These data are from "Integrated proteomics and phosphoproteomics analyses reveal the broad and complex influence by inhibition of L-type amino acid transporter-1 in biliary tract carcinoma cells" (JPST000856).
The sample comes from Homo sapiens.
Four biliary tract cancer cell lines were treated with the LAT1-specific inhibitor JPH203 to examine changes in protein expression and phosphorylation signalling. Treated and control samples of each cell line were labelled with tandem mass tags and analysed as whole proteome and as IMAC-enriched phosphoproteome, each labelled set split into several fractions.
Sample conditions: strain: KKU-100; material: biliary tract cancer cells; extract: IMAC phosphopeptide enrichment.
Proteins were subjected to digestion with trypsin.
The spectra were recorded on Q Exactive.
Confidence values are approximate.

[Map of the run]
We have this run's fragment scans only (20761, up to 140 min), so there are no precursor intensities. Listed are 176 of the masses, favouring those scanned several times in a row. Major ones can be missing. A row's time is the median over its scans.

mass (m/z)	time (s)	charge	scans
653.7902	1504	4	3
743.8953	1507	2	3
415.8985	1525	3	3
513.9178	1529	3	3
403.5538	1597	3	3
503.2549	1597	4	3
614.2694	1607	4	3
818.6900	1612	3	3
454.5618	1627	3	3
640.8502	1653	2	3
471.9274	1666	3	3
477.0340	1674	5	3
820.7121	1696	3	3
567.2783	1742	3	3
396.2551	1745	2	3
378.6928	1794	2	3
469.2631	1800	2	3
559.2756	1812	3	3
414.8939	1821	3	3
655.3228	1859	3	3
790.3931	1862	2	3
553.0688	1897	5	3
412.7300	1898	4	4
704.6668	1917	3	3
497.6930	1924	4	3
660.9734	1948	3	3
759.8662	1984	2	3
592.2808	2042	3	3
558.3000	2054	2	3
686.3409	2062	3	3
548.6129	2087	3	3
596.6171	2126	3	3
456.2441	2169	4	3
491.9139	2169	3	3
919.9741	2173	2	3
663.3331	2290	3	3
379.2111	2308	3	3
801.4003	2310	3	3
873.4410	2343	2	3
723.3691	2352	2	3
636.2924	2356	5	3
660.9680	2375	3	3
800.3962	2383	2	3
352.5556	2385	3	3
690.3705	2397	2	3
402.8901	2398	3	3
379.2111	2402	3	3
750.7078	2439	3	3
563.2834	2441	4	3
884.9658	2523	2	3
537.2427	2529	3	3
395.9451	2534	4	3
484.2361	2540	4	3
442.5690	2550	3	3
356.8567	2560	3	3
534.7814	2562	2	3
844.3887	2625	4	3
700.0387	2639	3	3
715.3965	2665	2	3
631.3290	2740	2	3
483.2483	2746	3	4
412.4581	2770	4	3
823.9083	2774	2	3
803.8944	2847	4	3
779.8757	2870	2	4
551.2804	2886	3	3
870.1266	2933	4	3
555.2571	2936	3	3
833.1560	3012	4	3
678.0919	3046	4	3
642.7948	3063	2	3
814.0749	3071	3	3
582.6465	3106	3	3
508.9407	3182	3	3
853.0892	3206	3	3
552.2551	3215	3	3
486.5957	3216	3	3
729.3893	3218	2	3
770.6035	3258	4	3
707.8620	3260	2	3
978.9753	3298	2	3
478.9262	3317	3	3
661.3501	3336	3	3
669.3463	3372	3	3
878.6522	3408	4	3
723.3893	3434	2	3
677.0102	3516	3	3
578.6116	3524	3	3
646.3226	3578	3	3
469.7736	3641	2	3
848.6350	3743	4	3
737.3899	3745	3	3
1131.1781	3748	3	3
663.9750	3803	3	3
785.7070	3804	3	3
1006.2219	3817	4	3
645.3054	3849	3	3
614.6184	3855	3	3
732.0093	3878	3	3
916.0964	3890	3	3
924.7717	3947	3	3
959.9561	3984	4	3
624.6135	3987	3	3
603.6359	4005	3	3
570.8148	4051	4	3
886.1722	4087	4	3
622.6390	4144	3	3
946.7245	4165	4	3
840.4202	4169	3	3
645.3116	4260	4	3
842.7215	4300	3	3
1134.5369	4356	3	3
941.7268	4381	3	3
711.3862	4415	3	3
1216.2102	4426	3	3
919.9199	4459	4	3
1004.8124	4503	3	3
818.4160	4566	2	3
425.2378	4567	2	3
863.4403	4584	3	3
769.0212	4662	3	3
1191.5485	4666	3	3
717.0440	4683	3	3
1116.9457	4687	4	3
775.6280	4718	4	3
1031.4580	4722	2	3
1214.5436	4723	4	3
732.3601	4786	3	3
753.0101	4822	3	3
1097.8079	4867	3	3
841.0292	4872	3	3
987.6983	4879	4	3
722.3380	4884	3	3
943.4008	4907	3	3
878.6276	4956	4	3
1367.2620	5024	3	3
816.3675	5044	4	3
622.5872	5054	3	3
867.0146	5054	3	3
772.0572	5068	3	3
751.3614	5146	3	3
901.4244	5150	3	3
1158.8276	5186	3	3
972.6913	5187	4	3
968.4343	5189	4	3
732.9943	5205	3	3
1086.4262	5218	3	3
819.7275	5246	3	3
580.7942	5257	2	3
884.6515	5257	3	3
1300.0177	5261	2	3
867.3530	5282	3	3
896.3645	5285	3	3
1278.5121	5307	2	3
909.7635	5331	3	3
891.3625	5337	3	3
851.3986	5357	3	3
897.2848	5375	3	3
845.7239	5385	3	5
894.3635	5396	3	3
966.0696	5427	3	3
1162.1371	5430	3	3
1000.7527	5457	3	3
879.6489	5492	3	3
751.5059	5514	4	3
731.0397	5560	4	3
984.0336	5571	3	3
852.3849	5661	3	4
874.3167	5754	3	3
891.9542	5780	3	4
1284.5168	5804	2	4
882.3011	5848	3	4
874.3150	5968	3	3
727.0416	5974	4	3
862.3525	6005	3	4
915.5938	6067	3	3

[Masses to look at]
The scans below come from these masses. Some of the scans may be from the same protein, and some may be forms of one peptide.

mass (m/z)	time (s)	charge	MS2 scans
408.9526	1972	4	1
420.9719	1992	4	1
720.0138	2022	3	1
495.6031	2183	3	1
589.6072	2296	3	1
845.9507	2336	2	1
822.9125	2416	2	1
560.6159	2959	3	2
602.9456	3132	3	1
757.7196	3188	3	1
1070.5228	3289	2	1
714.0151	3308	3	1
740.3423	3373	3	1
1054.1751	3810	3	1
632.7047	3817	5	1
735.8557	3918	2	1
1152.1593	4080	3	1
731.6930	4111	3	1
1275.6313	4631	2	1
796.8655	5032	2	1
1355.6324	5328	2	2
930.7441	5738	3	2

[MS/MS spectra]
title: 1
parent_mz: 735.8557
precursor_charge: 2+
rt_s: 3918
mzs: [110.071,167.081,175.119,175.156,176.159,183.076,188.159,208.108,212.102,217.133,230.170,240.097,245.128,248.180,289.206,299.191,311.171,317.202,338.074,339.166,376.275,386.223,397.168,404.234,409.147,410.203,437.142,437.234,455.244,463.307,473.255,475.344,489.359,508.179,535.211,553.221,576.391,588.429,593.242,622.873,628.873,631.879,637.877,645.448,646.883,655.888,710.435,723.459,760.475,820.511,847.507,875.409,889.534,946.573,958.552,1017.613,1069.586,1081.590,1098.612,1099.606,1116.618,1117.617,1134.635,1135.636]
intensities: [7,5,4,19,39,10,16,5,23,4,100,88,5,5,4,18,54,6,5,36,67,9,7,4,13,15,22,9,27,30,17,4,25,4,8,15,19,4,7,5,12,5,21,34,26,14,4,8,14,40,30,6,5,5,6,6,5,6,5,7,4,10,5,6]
Best match: [+229.1629]-S[+79.9663]SS[+79.9663]PFLSK[+229.1629]
Conf.: 0.70
Alternatives: [+229.1629]-SS[+79.9663]S[+79.9663]PFLSK[+229.1629], probability 0.25
The peaks do not settle the modification site.
Fragment assignments under the best match:
cleaved tag	230.170
y1	376.275
y5	820.511
y2	463.307
y3	576.391
b3-H3PO4	553.221
b2-H3PO4	386.223
y4	723.459
b1	397.168
y6-H3PO4	889.534

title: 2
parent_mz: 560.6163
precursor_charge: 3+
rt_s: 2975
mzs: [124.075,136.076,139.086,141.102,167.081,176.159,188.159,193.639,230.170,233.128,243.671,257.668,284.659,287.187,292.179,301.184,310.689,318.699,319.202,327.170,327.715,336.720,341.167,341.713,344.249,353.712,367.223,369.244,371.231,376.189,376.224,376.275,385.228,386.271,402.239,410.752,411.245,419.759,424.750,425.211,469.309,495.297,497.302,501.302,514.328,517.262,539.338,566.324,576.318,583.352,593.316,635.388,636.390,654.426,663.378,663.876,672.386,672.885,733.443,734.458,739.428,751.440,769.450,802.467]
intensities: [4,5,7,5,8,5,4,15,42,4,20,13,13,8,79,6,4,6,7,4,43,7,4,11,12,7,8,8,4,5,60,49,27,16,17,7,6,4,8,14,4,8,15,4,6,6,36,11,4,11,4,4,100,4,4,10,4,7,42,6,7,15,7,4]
Best match: [+229.1629]-RQS[+79.9663]VS[+79.9663]PPYK[+229.1629]
Conf.: 0.99
Fragment assignments:
y3	636.390
b3-H3PO4²⁺	292.179
y1	376.275
y4	733.443
cleaved tag	230.170
y2	539.338
b1	386.271
b2-NH3	497.302
b1²⁺	193.639
b5-H3PO4²⁺	425.211
b2²⁺	257.668
b3-H3PO4	583.352
b4-H3PO4²⁺	341.713
y4²⁺	367.223
b2	514.328
y3²⁺	318.699
imm. Y	136.076
y5-H3PO4	802.467
b3²⁺	341.167

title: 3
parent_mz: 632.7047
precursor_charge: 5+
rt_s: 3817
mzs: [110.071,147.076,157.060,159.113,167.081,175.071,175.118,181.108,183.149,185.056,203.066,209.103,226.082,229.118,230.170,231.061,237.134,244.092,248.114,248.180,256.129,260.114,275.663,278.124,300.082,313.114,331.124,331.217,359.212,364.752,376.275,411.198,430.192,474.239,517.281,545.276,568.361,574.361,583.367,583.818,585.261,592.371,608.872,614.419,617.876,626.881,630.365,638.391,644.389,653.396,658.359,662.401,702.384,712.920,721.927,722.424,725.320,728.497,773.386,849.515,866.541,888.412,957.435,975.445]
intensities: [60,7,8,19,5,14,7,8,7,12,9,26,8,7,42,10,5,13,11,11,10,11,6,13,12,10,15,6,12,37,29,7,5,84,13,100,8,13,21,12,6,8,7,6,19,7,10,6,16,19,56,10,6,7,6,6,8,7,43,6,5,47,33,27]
Best match: [+229.1629]-EDALDDSVSSSS[+79.9663]VHAS[+79.9663]PLASSPVRK[+229.1629]
Conf.: 0.20
Alternatives: [+229.1629]-EDALDDSVS[+79.9663]SSSVHAS[+79.9663]PLASSPVRK[+229.1629], probability 0.20; [+229.1629]-EDALDDSVSS[+79.9663]SSVHAS[+79.9663]PLASSPVRK[+229.1629], probability 0.15; [+229.1629]-EDALDDSVSSS[+79.9663]SVHAS[+79.9663]PLASSPVRK[+229.1629], probability 0.15
The peaks do not settle the modification site.
Fragment assignments under the best match:
b3	545.276
b2	474.239
imm. H	110.071
b4	658.359
b6	888.412
b5	773.386
cleaved tag	230.170
y4²⁺	364.752
b7-H2O	957.435
y1	376.275
b7	975.445
HA internal	209.103
y9-H2O²⁺	583.367
SS internal	175.071
a3	517.281
b1	359.212
DS-H2O internal	185.056
a4	630.365
DD internal	231.061
y11-H3PO4²⁺	662.401
DS internal	203.066
SS-H2O internal	157.060
HA-CO internal	181.108
y9²⁺	592.371
y10-H3PO4²⁺	626.881
LD internal	229.118
y4	728.497
SS-CO internal	147.076
a1	331.217
y3-NH3	614.419
y11-H2O²⁺	702.384
VH internal	237.134

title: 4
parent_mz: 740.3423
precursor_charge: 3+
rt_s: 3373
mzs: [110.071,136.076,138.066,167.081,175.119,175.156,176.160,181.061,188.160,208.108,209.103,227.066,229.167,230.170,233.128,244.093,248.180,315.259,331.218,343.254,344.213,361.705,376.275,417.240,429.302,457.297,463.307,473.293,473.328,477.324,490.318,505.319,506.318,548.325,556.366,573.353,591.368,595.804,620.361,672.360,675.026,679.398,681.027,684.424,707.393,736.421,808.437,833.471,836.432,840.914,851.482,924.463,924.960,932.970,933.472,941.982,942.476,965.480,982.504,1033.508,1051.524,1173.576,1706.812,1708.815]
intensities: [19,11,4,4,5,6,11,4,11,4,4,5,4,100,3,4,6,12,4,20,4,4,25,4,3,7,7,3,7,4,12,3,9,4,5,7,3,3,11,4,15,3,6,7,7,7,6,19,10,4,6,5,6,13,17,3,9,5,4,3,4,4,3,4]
Best match: [+229.1629]-LYNSEES[+79.9663]RPYT[+79.9663]NK[+229.1629]
Conf.: 0.99
Fragment assignments:
cleaved tag	230.170
y1	376.275
b1	343.254
y5-H3PO4	833.471
y2	490.318
a1	315.259
imm. Y	136.076
b3	620.361
b5	836.432
b2	506.318
y3-H3PO4	573.353
y4-H3PO4	736.421
b4	707.393
a5	808.437
b6	965.480
y5-H3PO4²⁺	417.240
b8-H3PO4²⁺	595.804
a4	679.398
y2-NH3	473.293

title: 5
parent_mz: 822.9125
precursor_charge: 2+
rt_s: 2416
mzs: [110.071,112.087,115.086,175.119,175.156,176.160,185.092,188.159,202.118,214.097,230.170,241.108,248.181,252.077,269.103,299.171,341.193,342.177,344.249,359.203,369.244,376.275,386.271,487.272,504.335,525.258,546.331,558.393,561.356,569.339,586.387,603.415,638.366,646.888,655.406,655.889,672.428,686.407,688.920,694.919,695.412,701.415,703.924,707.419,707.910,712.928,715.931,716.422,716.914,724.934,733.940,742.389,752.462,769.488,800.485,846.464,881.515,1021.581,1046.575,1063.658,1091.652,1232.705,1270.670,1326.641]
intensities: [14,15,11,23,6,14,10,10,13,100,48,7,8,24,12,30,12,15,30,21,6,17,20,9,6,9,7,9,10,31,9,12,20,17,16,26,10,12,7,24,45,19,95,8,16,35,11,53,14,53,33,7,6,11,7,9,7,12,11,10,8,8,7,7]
Best match: [+229.1629]-RSLS[+79.9663]RS[+79.9663]PLPSR
Conf.: 0.80
Alternatives: [+229.1629]-RS[+79.9663]LSRS[+79.9663]PLPSR, probability 0.05
The peaks do not settle the modification site.
Fragment assignments under the best match:
cleaved tag	230.170
y5	569.339
y1	175.119
y3	359.203
y6-H3PO4	638.366
b1	386.271
b4-H3PO4	655.406
y3-NH3	342.177
imm. R-NH3	112.087
y3-H2O	341.193
a3	558.393
b3	586.387

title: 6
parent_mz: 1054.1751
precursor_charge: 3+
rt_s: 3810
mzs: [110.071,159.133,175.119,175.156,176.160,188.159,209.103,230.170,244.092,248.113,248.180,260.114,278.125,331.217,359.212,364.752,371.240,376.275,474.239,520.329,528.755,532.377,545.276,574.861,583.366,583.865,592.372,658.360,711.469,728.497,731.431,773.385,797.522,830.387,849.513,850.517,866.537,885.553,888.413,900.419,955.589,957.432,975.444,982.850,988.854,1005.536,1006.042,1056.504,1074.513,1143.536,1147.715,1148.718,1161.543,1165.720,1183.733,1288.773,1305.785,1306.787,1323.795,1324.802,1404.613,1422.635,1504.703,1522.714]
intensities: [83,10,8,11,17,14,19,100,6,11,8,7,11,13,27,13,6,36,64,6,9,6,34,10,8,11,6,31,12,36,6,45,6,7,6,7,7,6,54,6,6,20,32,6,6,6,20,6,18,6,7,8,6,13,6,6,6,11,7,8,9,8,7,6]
Best match: [+229.1629]-EDALDDSVSSSSVHAS[+79.9663]PLASS[+79.9663]PVRK[+229.1629] via the M+1 peak
Conf.: 0.60
Alternatives: [+229.1629]-EDALDDSVSSSS[+79.9663]VHASPLASS[+79.9663]PVRK[+229.1629] via the M+1 peak, probability 0.15; [+229.1629]-EDALDDSVSSS[+79.9663]SVHASPLASS[+79.9663]PVRK[+229.1629] via the M+1 peak, probability 0.10; [+229.1629]-EDALDDSVSS[+79.9663]SSVHASPLASS[+79.9663]PVRK[+229.1629] via the M+1 peak, probability 0.10
The peaks do not settle the modification site.
Fragment assignments under the best match:
cleaved tag	230.170
imm. H	110.071
b2	474.239
b6	888.413
b5	773.385
y4	728.497
y1	376.275
b3	545.276
b7	975.444
b4	658.360
b1	359.212
b7-H2O	957.432
HA internal	209.103
b8	1074.513
y4²⁺	364.752
y9-H3PO4	1165.720
a1	331.217
y4-NH3	711.469
y9-H3PO4²⁺ M+1	583.865
b12	1422.635
y9-H3PO4²⁺	583.366
y2	532.377
b9	1161.543
b9-H2O	1143.536
b8-H2O	1056.504
y7-H3PO4	955.589
y5-H3PO4	797.522

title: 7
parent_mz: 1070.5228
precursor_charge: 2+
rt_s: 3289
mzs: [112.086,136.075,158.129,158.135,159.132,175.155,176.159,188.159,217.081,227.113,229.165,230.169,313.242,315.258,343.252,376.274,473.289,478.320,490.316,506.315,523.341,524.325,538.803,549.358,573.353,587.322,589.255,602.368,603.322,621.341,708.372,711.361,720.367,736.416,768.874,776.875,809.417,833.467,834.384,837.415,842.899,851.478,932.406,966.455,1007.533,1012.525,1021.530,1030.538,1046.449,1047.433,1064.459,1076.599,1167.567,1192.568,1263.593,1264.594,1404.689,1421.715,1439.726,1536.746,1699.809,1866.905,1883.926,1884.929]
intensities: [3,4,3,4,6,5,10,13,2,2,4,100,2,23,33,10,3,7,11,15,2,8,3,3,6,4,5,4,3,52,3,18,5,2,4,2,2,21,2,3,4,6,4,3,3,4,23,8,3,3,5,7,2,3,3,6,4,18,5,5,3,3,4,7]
Compared with scan 4, the neutral mass is about 78.97 Da lighter. The peaks in common include scan 4's b1, b2, y1 and y2.
Best match: [+229.1629]-LYN[+0.9840]S[+79.9663]EESRPYTNK[+229.1629]
Conf.: 0.85
Fragment assignments:
cleaved tag	230.169
b3	621.341
b1	343.252
p-H3PO4²⁺	1021.530
a1	315.258
y5-H2O	833.467
y10-H3PO4	1421.715
y10-H3PO4²⁺	711.361
b2	506.315
y2	490.316
y1	376.274
y7-H2O	1076.599
a2	478.320
y5	851.478
y3-H2O	573.353
y11-H3PO4	1536.746
imm. Y	136.075
y11-H3PO4²⁺	768.874
y7-H2O²⁺	538.803
y12-H3PO4	1699.809
y2-NH3	473.289
imm. R-NH3	112.086
y4-H2O	736.416
b11-H3PO4²⁺	776.875
ES internal	217.081

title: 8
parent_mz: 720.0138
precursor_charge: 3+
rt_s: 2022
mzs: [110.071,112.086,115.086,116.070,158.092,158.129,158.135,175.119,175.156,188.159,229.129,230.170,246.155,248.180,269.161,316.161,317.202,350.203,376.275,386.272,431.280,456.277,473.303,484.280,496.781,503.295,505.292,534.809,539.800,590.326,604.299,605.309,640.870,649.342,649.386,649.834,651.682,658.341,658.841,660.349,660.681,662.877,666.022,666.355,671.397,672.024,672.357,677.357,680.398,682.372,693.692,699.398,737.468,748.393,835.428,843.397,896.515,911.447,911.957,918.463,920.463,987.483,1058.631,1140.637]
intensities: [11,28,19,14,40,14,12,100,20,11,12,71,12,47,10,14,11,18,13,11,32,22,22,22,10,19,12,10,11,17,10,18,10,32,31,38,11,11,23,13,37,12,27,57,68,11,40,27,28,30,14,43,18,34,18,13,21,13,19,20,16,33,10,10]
Best match: [+229.1629]-SRPEPGRS[+79.9663]M[+15.9949]SASSGLSAR
Conf.: 0.98
Fragment assignments:
y1	175.119
cleaved tag	230.170
b4	699.398
y1-NH3	158.092
y8	748.393
b4-NH3	682.372
imm. R-NH3	112.086
y7	677.357
b2	473.303
b2-NH3	456.277
y10-CH4SO	918.463
y5	503.295
y9	835.428
b4²⁺	350.203
y6	590.326
y3-NH3	316.161
b7²⁺	505.292
y2	246.155
y2-NH3	229.129
b1	317.202
b8-H3PO4²⁺	539.800
y12-H3PO4²⁺	604.299
b7-NH3²⁺	496.781

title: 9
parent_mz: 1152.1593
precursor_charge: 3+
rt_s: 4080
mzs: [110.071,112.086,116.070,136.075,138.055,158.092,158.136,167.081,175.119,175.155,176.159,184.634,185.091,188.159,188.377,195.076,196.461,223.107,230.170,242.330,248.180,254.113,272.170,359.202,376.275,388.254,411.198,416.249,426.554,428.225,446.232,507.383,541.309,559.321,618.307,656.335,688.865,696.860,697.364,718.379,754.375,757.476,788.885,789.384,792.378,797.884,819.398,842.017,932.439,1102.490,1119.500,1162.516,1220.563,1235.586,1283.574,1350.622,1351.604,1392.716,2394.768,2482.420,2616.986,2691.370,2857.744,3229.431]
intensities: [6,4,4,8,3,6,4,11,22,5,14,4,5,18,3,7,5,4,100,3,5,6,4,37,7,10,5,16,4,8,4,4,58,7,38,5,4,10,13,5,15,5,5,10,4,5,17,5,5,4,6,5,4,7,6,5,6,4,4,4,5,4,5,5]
Best match: [+229.1629]-WSDSSK[+229.1629]QDDS[+79.9663]PSGASYGQDYDLS[+79.9663]PSR via the M+1 peak
Conf.: 0.70
Alternatives: [+229.1629]-WSDSSK[+229.1629]QDDSPSGASY[+79.9663]GQDYDLS[+79.9663]PSR via the M+1 peak, probability 0.10; [+229.1629]-WSDSSK[+229.1629]QDDSPSGAS[+79.9663]YGQDYDLS[+79.9663]PSR via the M+1 peak, probability 0.10; [+229.1629]-WSDSSK[+229.1629]QDDSPS[+79.9663]GASYGQDYDLS[+79.9663]PSR via the M+1 peak, probability 0.05
The peaks do not settle the modification site.
Fragment assignments under the best match:
cleaved tag	230.170
y5-H3PO4	541.309
b3	618.307
y3	359.202
y1	175.119
y7-H3PO4	819.398
b1	416.249
b9²⁺	754.375
b8²⁺ M+1	697.364
PS-H2O internal	167.081
b10-H3PO4²⁺ M+1	789.384
a1	388.254
b8²⁺	696.860
y4-H3PO4	428.225
imm. Y	136.075
y10-H3PO4	1119.500
y1-NH3	158.092
b10-H3PO4²⁺	788.885
PS internal	185.091
y6-H3PO4	656.335
b8	1392.716
b5	792.378
imm. R-NH3	112.086

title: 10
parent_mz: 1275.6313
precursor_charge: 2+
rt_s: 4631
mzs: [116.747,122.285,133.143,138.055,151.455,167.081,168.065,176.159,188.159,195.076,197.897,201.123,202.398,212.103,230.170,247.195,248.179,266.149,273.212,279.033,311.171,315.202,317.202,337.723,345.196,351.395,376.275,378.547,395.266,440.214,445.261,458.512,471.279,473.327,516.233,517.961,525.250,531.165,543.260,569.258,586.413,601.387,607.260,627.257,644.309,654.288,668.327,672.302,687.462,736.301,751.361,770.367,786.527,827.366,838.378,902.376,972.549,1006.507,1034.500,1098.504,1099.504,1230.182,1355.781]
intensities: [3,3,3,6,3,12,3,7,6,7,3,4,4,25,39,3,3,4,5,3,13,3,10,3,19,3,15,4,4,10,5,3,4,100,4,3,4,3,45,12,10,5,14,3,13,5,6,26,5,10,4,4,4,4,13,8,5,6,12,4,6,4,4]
Best match: [+229.1629]-DM[+15.9949]DEPS[+79.9663]PVPNVEEVTLPK[+229.1629]
Conf.: 0.99
Fragment assignments:
y2	473.327
b3-CH4SO	543.260
cleaved tag	230.170
b4-CH4SO	672.302
b1	345.196
y1	376.275
b3	607.260
VPN internal	311.171
PNVEE internal	569.258
b4	736.301
a1	317.202
y3	586.413
PNVE internal	440.214
b6-H3PO4	902.376
PNVEEV internal	668.327
y4	687.462
b8-H3PO4	1098.504
y5	786.527

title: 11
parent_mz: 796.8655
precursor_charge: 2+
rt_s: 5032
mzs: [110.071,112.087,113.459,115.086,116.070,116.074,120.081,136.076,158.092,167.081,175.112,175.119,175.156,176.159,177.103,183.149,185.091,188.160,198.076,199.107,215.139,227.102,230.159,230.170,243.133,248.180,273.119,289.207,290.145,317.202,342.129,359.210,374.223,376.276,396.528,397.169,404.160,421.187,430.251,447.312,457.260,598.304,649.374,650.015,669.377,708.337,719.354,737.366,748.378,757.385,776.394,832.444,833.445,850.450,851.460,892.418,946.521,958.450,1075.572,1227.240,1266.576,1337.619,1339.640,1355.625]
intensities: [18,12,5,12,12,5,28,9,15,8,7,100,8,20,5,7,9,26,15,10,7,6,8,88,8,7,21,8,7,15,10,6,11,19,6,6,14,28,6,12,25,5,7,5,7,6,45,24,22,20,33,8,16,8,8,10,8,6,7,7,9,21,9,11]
Best match: [+229.1629]-SGT[+79.9663]FDLLEMDR
Conf.: 0.99
Fragment assignments:
y1	175.119
cleaved tag	230.170
b5-H3PO4	719.354
y6	776.394
y3	421.187
imm. F	120.081
b3-H3PO4	457.260
y2-NH3	273.119
y1-NH3	158.092
b1	317.202
y3-NH3	404.160
imm. R-NH3	112.087
b2	374.223
b6-H3PO4	832.444
a1	289.207
y2	290.145

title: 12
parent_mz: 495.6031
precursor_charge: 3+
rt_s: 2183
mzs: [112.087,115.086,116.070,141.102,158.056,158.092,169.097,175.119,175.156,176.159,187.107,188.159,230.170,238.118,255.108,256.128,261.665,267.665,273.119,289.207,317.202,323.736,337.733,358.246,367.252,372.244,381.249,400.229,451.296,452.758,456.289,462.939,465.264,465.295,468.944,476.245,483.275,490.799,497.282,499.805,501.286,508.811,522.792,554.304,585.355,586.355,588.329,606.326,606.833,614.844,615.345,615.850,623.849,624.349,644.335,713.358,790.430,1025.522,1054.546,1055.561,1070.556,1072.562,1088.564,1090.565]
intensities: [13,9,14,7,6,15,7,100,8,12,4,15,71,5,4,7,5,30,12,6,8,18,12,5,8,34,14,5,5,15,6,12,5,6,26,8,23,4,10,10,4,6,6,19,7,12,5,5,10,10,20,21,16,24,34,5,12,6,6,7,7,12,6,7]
Best match: [+229.1629]-SK[+229.1629]S[+79.9663]PASVDR
Conf.: 0.99
Fragment assignments:
y1	175.119
cleaved tag	230.170
y6	644.335
b3-H3PO4²⁺	372.244
y1-NH3	158.092
imm. R-NH3	112.087
y2-NH3	273.119
b2²⁺	337.733
p-H3PO4³⁺	462.939
b6-H3PO4²⁺	499.805
b1	317.202
y4	476.245
PAS internal	256.128
a1	289.207
b5-H3PO4²⁺	456.289
PAS-H2O internal	238.118
y7-H3PO4	713.358

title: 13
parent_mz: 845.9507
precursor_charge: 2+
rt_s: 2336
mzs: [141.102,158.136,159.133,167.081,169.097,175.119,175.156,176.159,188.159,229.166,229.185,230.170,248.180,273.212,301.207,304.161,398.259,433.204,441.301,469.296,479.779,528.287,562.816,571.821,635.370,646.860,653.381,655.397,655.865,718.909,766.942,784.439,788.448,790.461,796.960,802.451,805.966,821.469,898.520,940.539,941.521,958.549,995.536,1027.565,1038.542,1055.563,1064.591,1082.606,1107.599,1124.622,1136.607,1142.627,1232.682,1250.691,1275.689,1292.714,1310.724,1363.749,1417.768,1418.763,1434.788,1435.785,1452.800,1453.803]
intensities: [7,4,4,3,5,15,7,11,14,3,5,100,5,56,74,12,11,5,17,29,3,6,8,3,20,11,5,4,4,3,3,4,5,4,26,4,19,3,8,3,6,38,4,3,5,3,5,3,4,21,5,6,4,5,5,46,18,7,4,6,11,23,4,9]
Best match: [+229.1629]-APAPS[+79.9663]PAK[+229.1629]EER
Conf.: 0.99
Fragment assignments:
cleaved tag	230.170
b1	301.207
a1	273.212
y10-H3PO4	1292.714
y6	958.549
b3	469.296
p-H3PO4²⁺	796.960
y8-H3PO4	1124.622
b5-H3PO4	635.370
a3	441.301
y1	175.119
y2	304.161
y10-H3PO4²⁺	646.860
b2	398.259
y8-H3PO4²⁺	562.816
PA-CO internal	141.102
y6-NH3	941.521
y3	433.204
PA internal	169.097
PAK[+229.1629]E internal	655.397
y4	790.461
PAK[+229.1629]EE internal	784.439
y7-H3PO4	1027.565
y6²⁺	479.779
y6-H2O	940.539

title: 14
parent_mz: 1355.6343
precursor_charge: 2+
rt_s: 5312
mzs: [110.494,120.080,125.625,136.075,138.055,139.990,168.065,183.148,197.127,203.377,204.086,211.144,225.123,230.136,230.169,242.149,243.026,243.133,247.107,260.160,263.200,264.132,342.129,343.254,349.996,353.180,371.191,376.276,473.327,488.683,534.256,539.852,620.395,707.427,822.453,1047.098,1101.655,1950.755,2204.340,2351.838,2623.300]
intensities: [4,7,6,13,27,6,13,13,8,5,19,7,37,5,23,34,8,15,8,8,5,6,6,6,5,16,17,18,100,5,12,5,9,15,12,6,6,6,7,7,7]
Best match: [+42.0106]-SLQYGAEETPLAGS[+79.9663]YGAADSFPK[+229.1629]
Conf.: 0.50
Alternatives: [+42.0106]-SLQYGAEETPLAGSY[+79.9663]GAADSFPK[+229.1629], probability 0.20; [+42.0106]-SLQYGAEET[+79.9663]PLAGSYGAADSFPK[+229.1629], probability 0.20
The peaks do not settle the modification site.
Fragment assignments under the best match:
y2	473.327
b2-H2O	225.123
LQ internal	242.149
cleaved tag	230.169
y1	376.276
b3	371.191
b3-H2O	353.180
y4	707.427
b2	243.133
PL-CO internal	183.148
imm. Y	136.075
b4	534.256
y5	822.453
y3	620.395
PL internal	211.144
imm. F	120.080

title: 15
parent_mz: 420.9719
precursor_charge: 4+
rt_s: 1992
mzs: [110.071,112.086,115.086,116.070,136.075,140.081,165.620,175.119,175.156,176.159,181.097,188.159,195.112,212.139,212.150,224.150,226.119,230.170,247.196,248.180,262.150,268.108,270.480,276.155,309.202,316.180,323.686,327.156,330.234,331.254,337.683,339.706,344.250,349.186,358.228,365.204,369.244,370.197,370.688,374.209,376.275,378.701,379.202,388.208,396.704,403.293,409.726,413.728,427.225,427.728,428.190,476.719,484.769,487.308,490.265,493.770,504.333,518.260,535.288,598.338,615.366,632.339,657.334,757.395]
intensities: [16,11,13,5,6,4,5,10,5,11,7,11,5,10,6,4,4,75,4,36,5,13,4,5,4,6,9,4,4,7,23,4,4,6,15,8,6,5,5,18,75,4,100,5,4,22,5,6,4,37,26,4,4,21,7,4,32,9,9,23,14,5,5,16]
Best match: [+229.1629]-QC[+57.0215]RT[+79.9663]PPQQK[+229.1629]
Conf.: 0.99
Fragment assignments:
b4-H3PO4²⁺	379.202
cleaved tag	230.170
y1	376.275
b5-H3PO4²⁺	427.728
y2	504.333
b4²⁺	428.190
b3²⁺	337.683
y2-NH3	487.308
b4-H3PO4	757.395
b1	358.228
y3-NH3	615.366
imm. R-NH3	112.086
b2	518.260
a2	490.265
b3-NH3	657.334
PP internal	195.112
PQ internal	226.119
b5²⁺	476.719
a1	330.234

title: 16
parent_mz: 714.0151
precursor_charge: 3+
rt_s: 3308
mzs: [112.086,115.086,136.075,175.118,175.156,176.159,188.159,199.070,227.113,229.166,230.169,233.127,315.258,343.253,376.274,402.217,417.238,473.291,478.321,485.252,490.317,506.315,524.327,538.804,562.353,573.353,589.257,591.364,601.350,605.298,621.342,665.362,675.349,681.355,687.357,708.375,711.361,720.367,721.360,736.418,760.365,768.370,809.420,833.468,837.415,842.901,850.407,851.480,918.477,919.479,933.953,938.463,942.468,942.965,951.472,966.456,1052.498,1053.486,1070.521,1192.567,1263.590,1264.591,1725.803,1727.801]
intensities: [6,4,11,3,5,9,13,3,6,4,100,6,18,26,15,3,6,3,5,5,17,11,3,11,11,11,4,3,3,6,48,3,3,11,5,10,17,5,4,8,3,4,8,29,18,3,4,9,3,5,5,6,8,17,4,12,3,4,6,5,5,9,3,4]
Same neutral mass as scan 7, at another charge and at about the same time. Recurring here: scan 7's b1, b2, b3, y1, y2 and y5.
Best match: [+229.1629]-LYN[+0.9840]S[+79.9663]EESRPYTNK[+229.1629]
Conf.: 0.90
Fragment assignments:
cleaved tag	230.169
b3	621.342
y5-H2O	833.468
b1	343.253
a1	315.258
y2	490.317
y10-H3PO4²⁺	711.361
y1	376.274
y7-H2O²⁺	538.804
y3-H2O	573.353
imm. Y	136.075
p-H3PO4³⁺	681.355
b2	506.315
y5	851.480
y4-H2O	736.418
p²⁺	1070.521
imm. R-NH3	112.086
y5-H2O²⁺	417.238
a2	478.321
y12-H3PO4²⁺	850.407
y3	591.364
y2-NH3	473.291

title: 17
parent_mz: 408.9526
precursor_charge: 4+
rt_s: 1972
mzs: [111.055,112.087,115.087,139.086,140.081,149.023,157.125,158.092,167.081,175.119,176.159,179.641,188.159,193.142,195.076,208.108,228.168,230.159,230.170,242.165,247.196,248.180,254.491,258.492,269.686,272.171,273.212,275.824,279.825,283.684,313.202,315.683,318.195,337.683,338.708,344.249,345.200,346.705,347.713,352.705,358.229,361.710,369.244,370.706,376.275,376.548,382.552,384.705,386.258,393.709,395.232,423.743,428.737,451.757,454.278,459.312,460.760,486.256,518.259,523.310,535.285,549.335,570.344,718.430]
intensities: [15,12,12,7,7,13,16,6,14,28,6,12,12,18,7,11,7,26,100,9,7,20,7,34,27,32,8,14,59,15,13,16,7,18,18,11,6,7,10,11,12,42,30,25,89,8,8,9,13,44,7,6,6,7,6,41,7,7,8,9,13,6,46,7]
Best match: [+229.1629]-RPM[+15.9949]SS[+79.9663]PEM[+15.9949]K[+229.1629]
Conf.: 0.75
Alternatives: [+229.1629]-RPM[+15.9949]S[+79.9663]SPEM[+15.9949]K[+229.1629], probability 0.15
The peaks do not settle the modification site.
Fragment assignments under the best match:
cleaved tag	230.170
y1	376.275
b5-H3PO4²⁺	393.709
y2-CH4SO	459.312
b3²⁺	315.683
imm. R-NH3	112.087
b2²⁺	242.165
y2	523.310

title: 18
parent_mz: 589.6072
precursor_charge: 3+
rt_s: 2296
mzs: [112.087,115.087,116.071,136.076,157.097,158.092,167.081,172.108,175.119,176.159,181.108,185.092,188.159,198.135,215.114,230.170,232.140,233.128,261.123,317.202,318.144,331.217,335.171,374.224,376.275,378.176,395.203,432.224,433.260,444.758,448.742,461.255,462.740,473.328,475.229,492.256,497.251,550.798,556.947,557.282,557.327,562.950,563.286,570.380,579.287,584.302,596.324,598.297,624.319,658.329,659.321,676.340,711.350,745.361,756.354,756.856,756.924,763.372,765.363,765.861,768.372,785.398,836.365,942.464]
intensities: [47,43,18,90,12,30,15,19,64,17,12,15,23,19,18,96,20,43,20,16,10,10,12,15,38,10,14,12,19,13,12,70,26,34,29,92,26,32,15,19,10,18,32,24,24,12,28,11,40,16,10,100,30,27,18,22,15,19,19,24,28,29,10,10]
Best match: [+229.1629]-SGSYSGRS[+79.9663]PSPYGR
Conf.: 0.99
Fragment assignments:
y6	676.340
cleaved tag	230.170
y4	492.256
imm. Y	136.076
b3	461.255
y1	175.119
imm. R-NH3	112.087
PY-CO internal	233.128
b4	624.319
y1-NH3	158.092
b5	711.350
y4-NH3	475.229
b6	768.372
a4	596.324
y7-H3PO4	745.361
b7²⁺	462.740
b8-H3PO4²⁺	497.251
y5	579.287
PY internal	261.123
y2	232.140
p-H3PO4³⁺ M+1	557.282
a3	433.260
y2-NH3	215.114
b1	317.202
y6-H2O	658.329
b2	374.224
PS internal	185.092
PS-H2O internal	167.081
p-H3PO4³⁺	556.947
y3	395.203
PS-CO internal	157.097
y3-NH3	378.176
PYG internal	318.144

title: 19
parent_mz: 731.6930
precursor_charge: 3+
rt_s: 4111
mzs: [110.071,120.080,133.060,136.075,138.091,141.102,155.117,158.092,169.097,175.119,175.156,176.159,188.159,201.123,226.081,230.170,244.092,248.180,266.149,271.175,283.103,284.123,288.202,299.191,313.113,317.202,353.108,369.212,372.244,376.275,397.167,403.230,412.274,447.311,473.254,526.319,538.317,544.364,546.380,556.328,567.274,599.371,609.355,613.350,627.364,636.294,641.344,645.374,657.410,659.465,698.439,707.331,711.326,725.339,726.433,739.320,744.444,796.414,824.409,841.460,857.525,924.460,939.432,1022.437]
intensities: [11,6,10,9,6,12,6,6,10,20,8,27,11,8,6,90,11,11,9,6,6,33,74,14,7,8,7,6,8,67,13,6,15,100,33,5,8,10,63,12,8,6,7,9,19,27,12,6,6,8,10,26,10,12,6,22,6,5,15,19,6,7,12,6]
Best match: [+229.1629]-S[+79.9663]IGSAVDQGNES[+79.9663]IVAK[+229.1629]
Conf.: 0.99
Fragment assignments:
y2	447.311
cleaved tag	230.170
y1	376.275
y3	546.380
b4-H2O	636.294
b5-H2O	707.331
b5-H3PO4	627.364
b7-H3PO4	841.460
b6	824.409
b2-H3PO4	412.274
b1	397.167
b7	939.432
b4-H3PO4	556.328
b5	725.339
DQ internal	244.092
y4	659.465
b3	567.274
b6-H3PO4	726.433
y6-H3PO4	857.525
a6	796.414

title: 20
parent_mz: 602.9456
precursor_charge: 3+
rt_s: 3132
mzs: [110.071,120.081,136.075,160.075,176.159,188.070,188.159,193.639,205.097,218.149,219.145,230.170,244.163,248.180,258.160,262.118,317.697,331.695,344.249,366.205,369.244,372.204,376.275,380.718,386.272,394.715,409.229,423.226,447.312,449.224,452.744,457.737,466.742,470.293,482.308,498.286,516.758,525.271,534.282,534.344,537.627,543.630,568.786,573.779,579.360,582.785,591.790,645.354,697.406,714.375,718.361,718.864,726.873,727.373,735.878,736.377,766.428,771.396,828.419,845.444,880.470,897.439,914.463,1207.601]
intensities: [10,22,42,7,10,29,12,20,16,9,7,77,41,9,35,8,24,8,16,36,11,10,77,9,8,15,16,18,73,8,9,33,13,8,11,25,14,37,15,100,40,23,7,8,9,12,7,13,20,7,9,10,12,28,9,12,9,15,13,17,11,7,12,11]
Best match: [+229.1629]-REFS[+79.9663]GGS[+79.9663]YSAK[+229.1629]
Conf.: 0.95
Fragment assignments:
y3	534.344
y1	376.275
cleaved tag	230.170
y2	447.312
imm. Y	136.075
b4-H3PO4²⁺	366.205
b2²⁺	258.160
b2-NH3	498.286
imm. F	120.081
b1²⁺	193.639
y4	697.406
b6-H3PO4²⁺	423.226
b6-H3PO4	845.444
b5-H3PO4²⁺	394.715
b3-NH3	645.354
y7-H3PO4	880.470
y5-H3PO4	766.428
b1	386.272
b3²⁺	331.695

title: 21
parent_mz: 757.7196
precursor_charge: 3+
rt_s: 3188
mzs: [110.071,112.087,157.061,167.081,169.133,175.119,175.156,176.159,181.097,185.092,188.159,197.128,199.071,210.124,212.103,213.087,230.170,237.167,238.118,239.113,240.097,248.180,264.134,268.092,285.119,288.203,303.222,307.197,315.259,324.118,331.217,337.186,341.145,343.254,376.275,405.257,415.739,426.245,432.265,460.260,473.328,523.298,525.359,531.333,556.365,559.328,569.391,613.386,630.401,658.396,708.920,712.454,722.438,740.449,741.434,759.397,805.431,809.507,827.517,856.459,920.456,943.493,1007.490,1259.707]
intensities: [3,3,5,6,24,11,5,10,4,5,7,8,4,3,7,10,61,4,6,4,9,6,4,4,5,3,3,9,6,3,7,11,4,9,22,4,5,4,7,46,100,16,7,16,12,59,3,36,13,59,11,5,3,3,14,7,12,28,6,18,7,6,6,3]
Best match: [+229.1629]-TEVVM[+15.9949]N[+0.9840]SQQTPVGT[+79.9663]PK[+229.1629]
Conf.: 0.90
Fragment assignments:
y2	473.328
cleaved tag	230.170
b3	559.328
b4	658.396
b2	460.260
y4-H3PO4	613.386
y6-H3PO4	809.507
PV-CO internal	169.133
y1	376.275
b6-CH4SO	856.459
a3	531.333
b5-CH4SO	741.434
a4	630.401
b5	805.431
y3-H3PO4	556.365
y4-H3PO4²⁺	307.197
PV internal	197.128
b1	331.217
b6	920.456
a2	432.265
b7-CH4SO	943.493
b7	1007.490
y5-H3PO4	712.454
y2²⁺	237.167
y6-H3PO4²⁺	405.257
a1	303.222

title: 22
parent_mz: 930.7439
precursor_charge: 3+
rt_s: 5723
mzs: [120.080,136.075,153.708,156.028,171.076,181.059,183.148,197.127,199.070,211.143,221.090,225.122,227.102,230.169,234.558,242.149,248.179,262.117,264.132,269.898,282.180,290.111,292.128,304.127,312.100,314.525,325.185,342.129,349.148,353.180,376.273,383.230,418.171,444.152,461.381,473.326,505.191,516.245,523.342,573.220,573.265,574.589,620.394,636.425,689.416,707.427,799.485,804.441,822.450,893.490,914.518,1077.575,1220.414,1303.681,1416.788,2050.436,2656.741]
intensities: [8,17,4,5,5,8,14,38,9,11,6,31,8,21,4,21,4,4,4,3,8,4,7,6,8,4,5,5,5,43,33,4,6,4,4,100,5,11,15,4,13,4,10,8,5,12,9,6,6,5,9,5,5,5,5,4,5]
Best match: [+42.0106]-S[+79.9663]LQYGAEET[+79.9663]PLAGSYGAADSFPK[+229.1629]
Conf.: 0.55
Alternatives: [+42.0106]-S[+79.9663]LQYGAEETPLAGS[+79.9663]YGAADSFPK[+229.1629], probability 0.20; [+42.0106]-S[+79.9663]LQYGAEETPLAGSY[+79.9663]GAADSFPK[+229.1629], probability 0.10
The peaks do not settle the modification site.
Fragment assignments under the best match:
y2	473.326
b3-H3PO4	353.180
y1	376.273
b2-H3PO4	225.122
LQ internal	242.149
cleaved tag	230.169
imm. Y	136.075
PL-CO internal	183.148
b5-H3PO4	573.265
y4	707.427
b4-H3PO4	516.245
PL internal	211.143
y3	620.394
imm. F	120.080
PLA internal	282.180
QY internal	292.128
YG internal	221.090
y5-H2O	804.441
y5	822.450
y4-H2O	689.416
y6	893.490
QYG internal	349.148
QY-CO internal	264.132

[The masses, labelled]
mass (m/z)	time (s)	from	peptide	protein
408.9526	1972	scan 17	[+229.1629]-RPM[+15.9949]SS[+79.9663]PEM[+15.9949]K[+229.1629] (site uncertain)	HCFC1
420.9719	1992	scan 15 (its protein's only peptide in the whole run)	[+229.1629]-QC[+57.0215]RT[+79.9663]PPQQK[+229.1629]	DENND5B (rests on one peptide)
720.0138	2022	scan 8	[+229.1629]-SRPEPGRS[+79.9663]M[+15.9949]SASSGLSAR	CDC42BPA
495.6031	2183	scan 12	[+229.1629]-SK[+229.1629]S[+79.9663]PASVDR	SRSF5
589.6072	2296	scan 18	[+229.1629]-SGSYSGRS[+79.9663]PSPYGR	CDK12
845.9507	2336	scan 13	[+229.1629]-APAPS[+79.9663]PAK[+229.1629]EER	PALM
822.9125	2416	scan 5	[+229.1629]-RSLS[+79.9663]RS[+79.9663]PLPSR (site uncertain)	CDK12
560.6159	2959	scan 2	[+229.1629]-RQS[+79.9663]VS[+79.9663]PPYK[+229.1629]	CDK12
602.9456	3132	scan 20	[+229.1629]-REFS[+79.9663]GGS[+79.9663]YSAK[+229.1629]	CDC42BPA
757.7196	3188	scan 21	[+229.1629]-TEVVM[+15.9949]N[+0.9840]SQQTPVGT[+79.9663]PK[+229.1629]	PALM
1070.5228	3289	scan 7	[+229.1629]-LYN[+0.9840]S[+79.9663]EESRPYTNK[+229.1629]	CDK12
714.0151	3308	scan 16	[+229.1629]-LYN[+0.9840]S[+79.9663]EESRPYTNK[+229.1629]	CDK12
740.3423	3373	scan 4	[+229.1629]-LYNSEES[+79.9663]RPYT[+79.9663]NK[+229.1629]	CDK12
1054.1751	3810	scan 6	[+229.1629]-EDALDDSVSSSSVHAS[+79.9663]PLASS[+79.9663]PVRK[+229.1629] via the M+1 peak (site uncertain)	RANBP2 (or a close relative)
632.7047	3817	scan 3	[+229.1629]-EDALDDSVSSSS[+79.9663]VHAS[+79.9663]PLASSPVRK[+229.1629] (only a guess)	RANBP2 (or a close relative), if the peptide is right
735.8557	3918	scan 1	[+229.1629]-S[+79.9663]SS[+79.9663]PFLSK[+229.1629] (site uncertain)	CDK12
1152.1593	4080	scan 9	[+229.1629]-WSDSSK[+229.1629]QDDS[+79.9663]PSGASYGQDYDLS[+79.9663]PSR via the M+1 peak (site uncertain)	CDK12
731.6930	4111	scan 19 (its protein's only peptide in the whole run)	[+229.1629]-S[+79.9663]IGSAVDQGNES[+79.9663]IVAK[+229.1629]	RACGAP1 (rests on one peptide)
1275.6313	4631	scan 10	[+229.1629]-DM[+15.9949]DEPS[+79.9663]PVPNVEEVTLPK[+229.1629]	SMARCC2
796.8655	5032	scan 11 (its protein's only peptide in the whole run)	[+229.1629]-SGT[+79.9663]FDLLEMDR	PANK4 (rests on one peptide)
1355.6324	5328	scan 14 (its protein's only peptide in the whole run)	[+42.0106]-SLQYGAEETPLAGS[+79.9663]YGAADSFPK[+229.1629] (site uncertain)	RRAGC (rests on one peptide)
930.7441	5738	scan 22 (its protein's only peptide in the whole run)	[+42.0106]-S[+79.9663]LQYGAEET[+79.9663]PLAGSYGAADSFPK[+229.1629] (site uncertain)	RRAGC (rests on one peptide)

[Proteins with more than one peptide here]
- Scans 1, 2, 4, 5, 7, 9, 16 and 18: 6 peptides of Cyclin-dependent kinase 12 (CDK12, Q9NYV4). These scans cover residues 227-252, 272-280, 316-329, 332-350 and 883-895 of its 1490 residues.
- Scans 8 and 20: 2 peptides of Serine/threonine-protein kinase MRCK alpha (CDC42BPA, Q5VT25). These scans cover residues 1620-1637 and 1648-1658 of its 1732 residues.
- Scans 13 and 21: 2 peptides of Paralemmin-1 (PALM, O75781). These scans cover residues 120-130 and 132-147 of its 387 residues.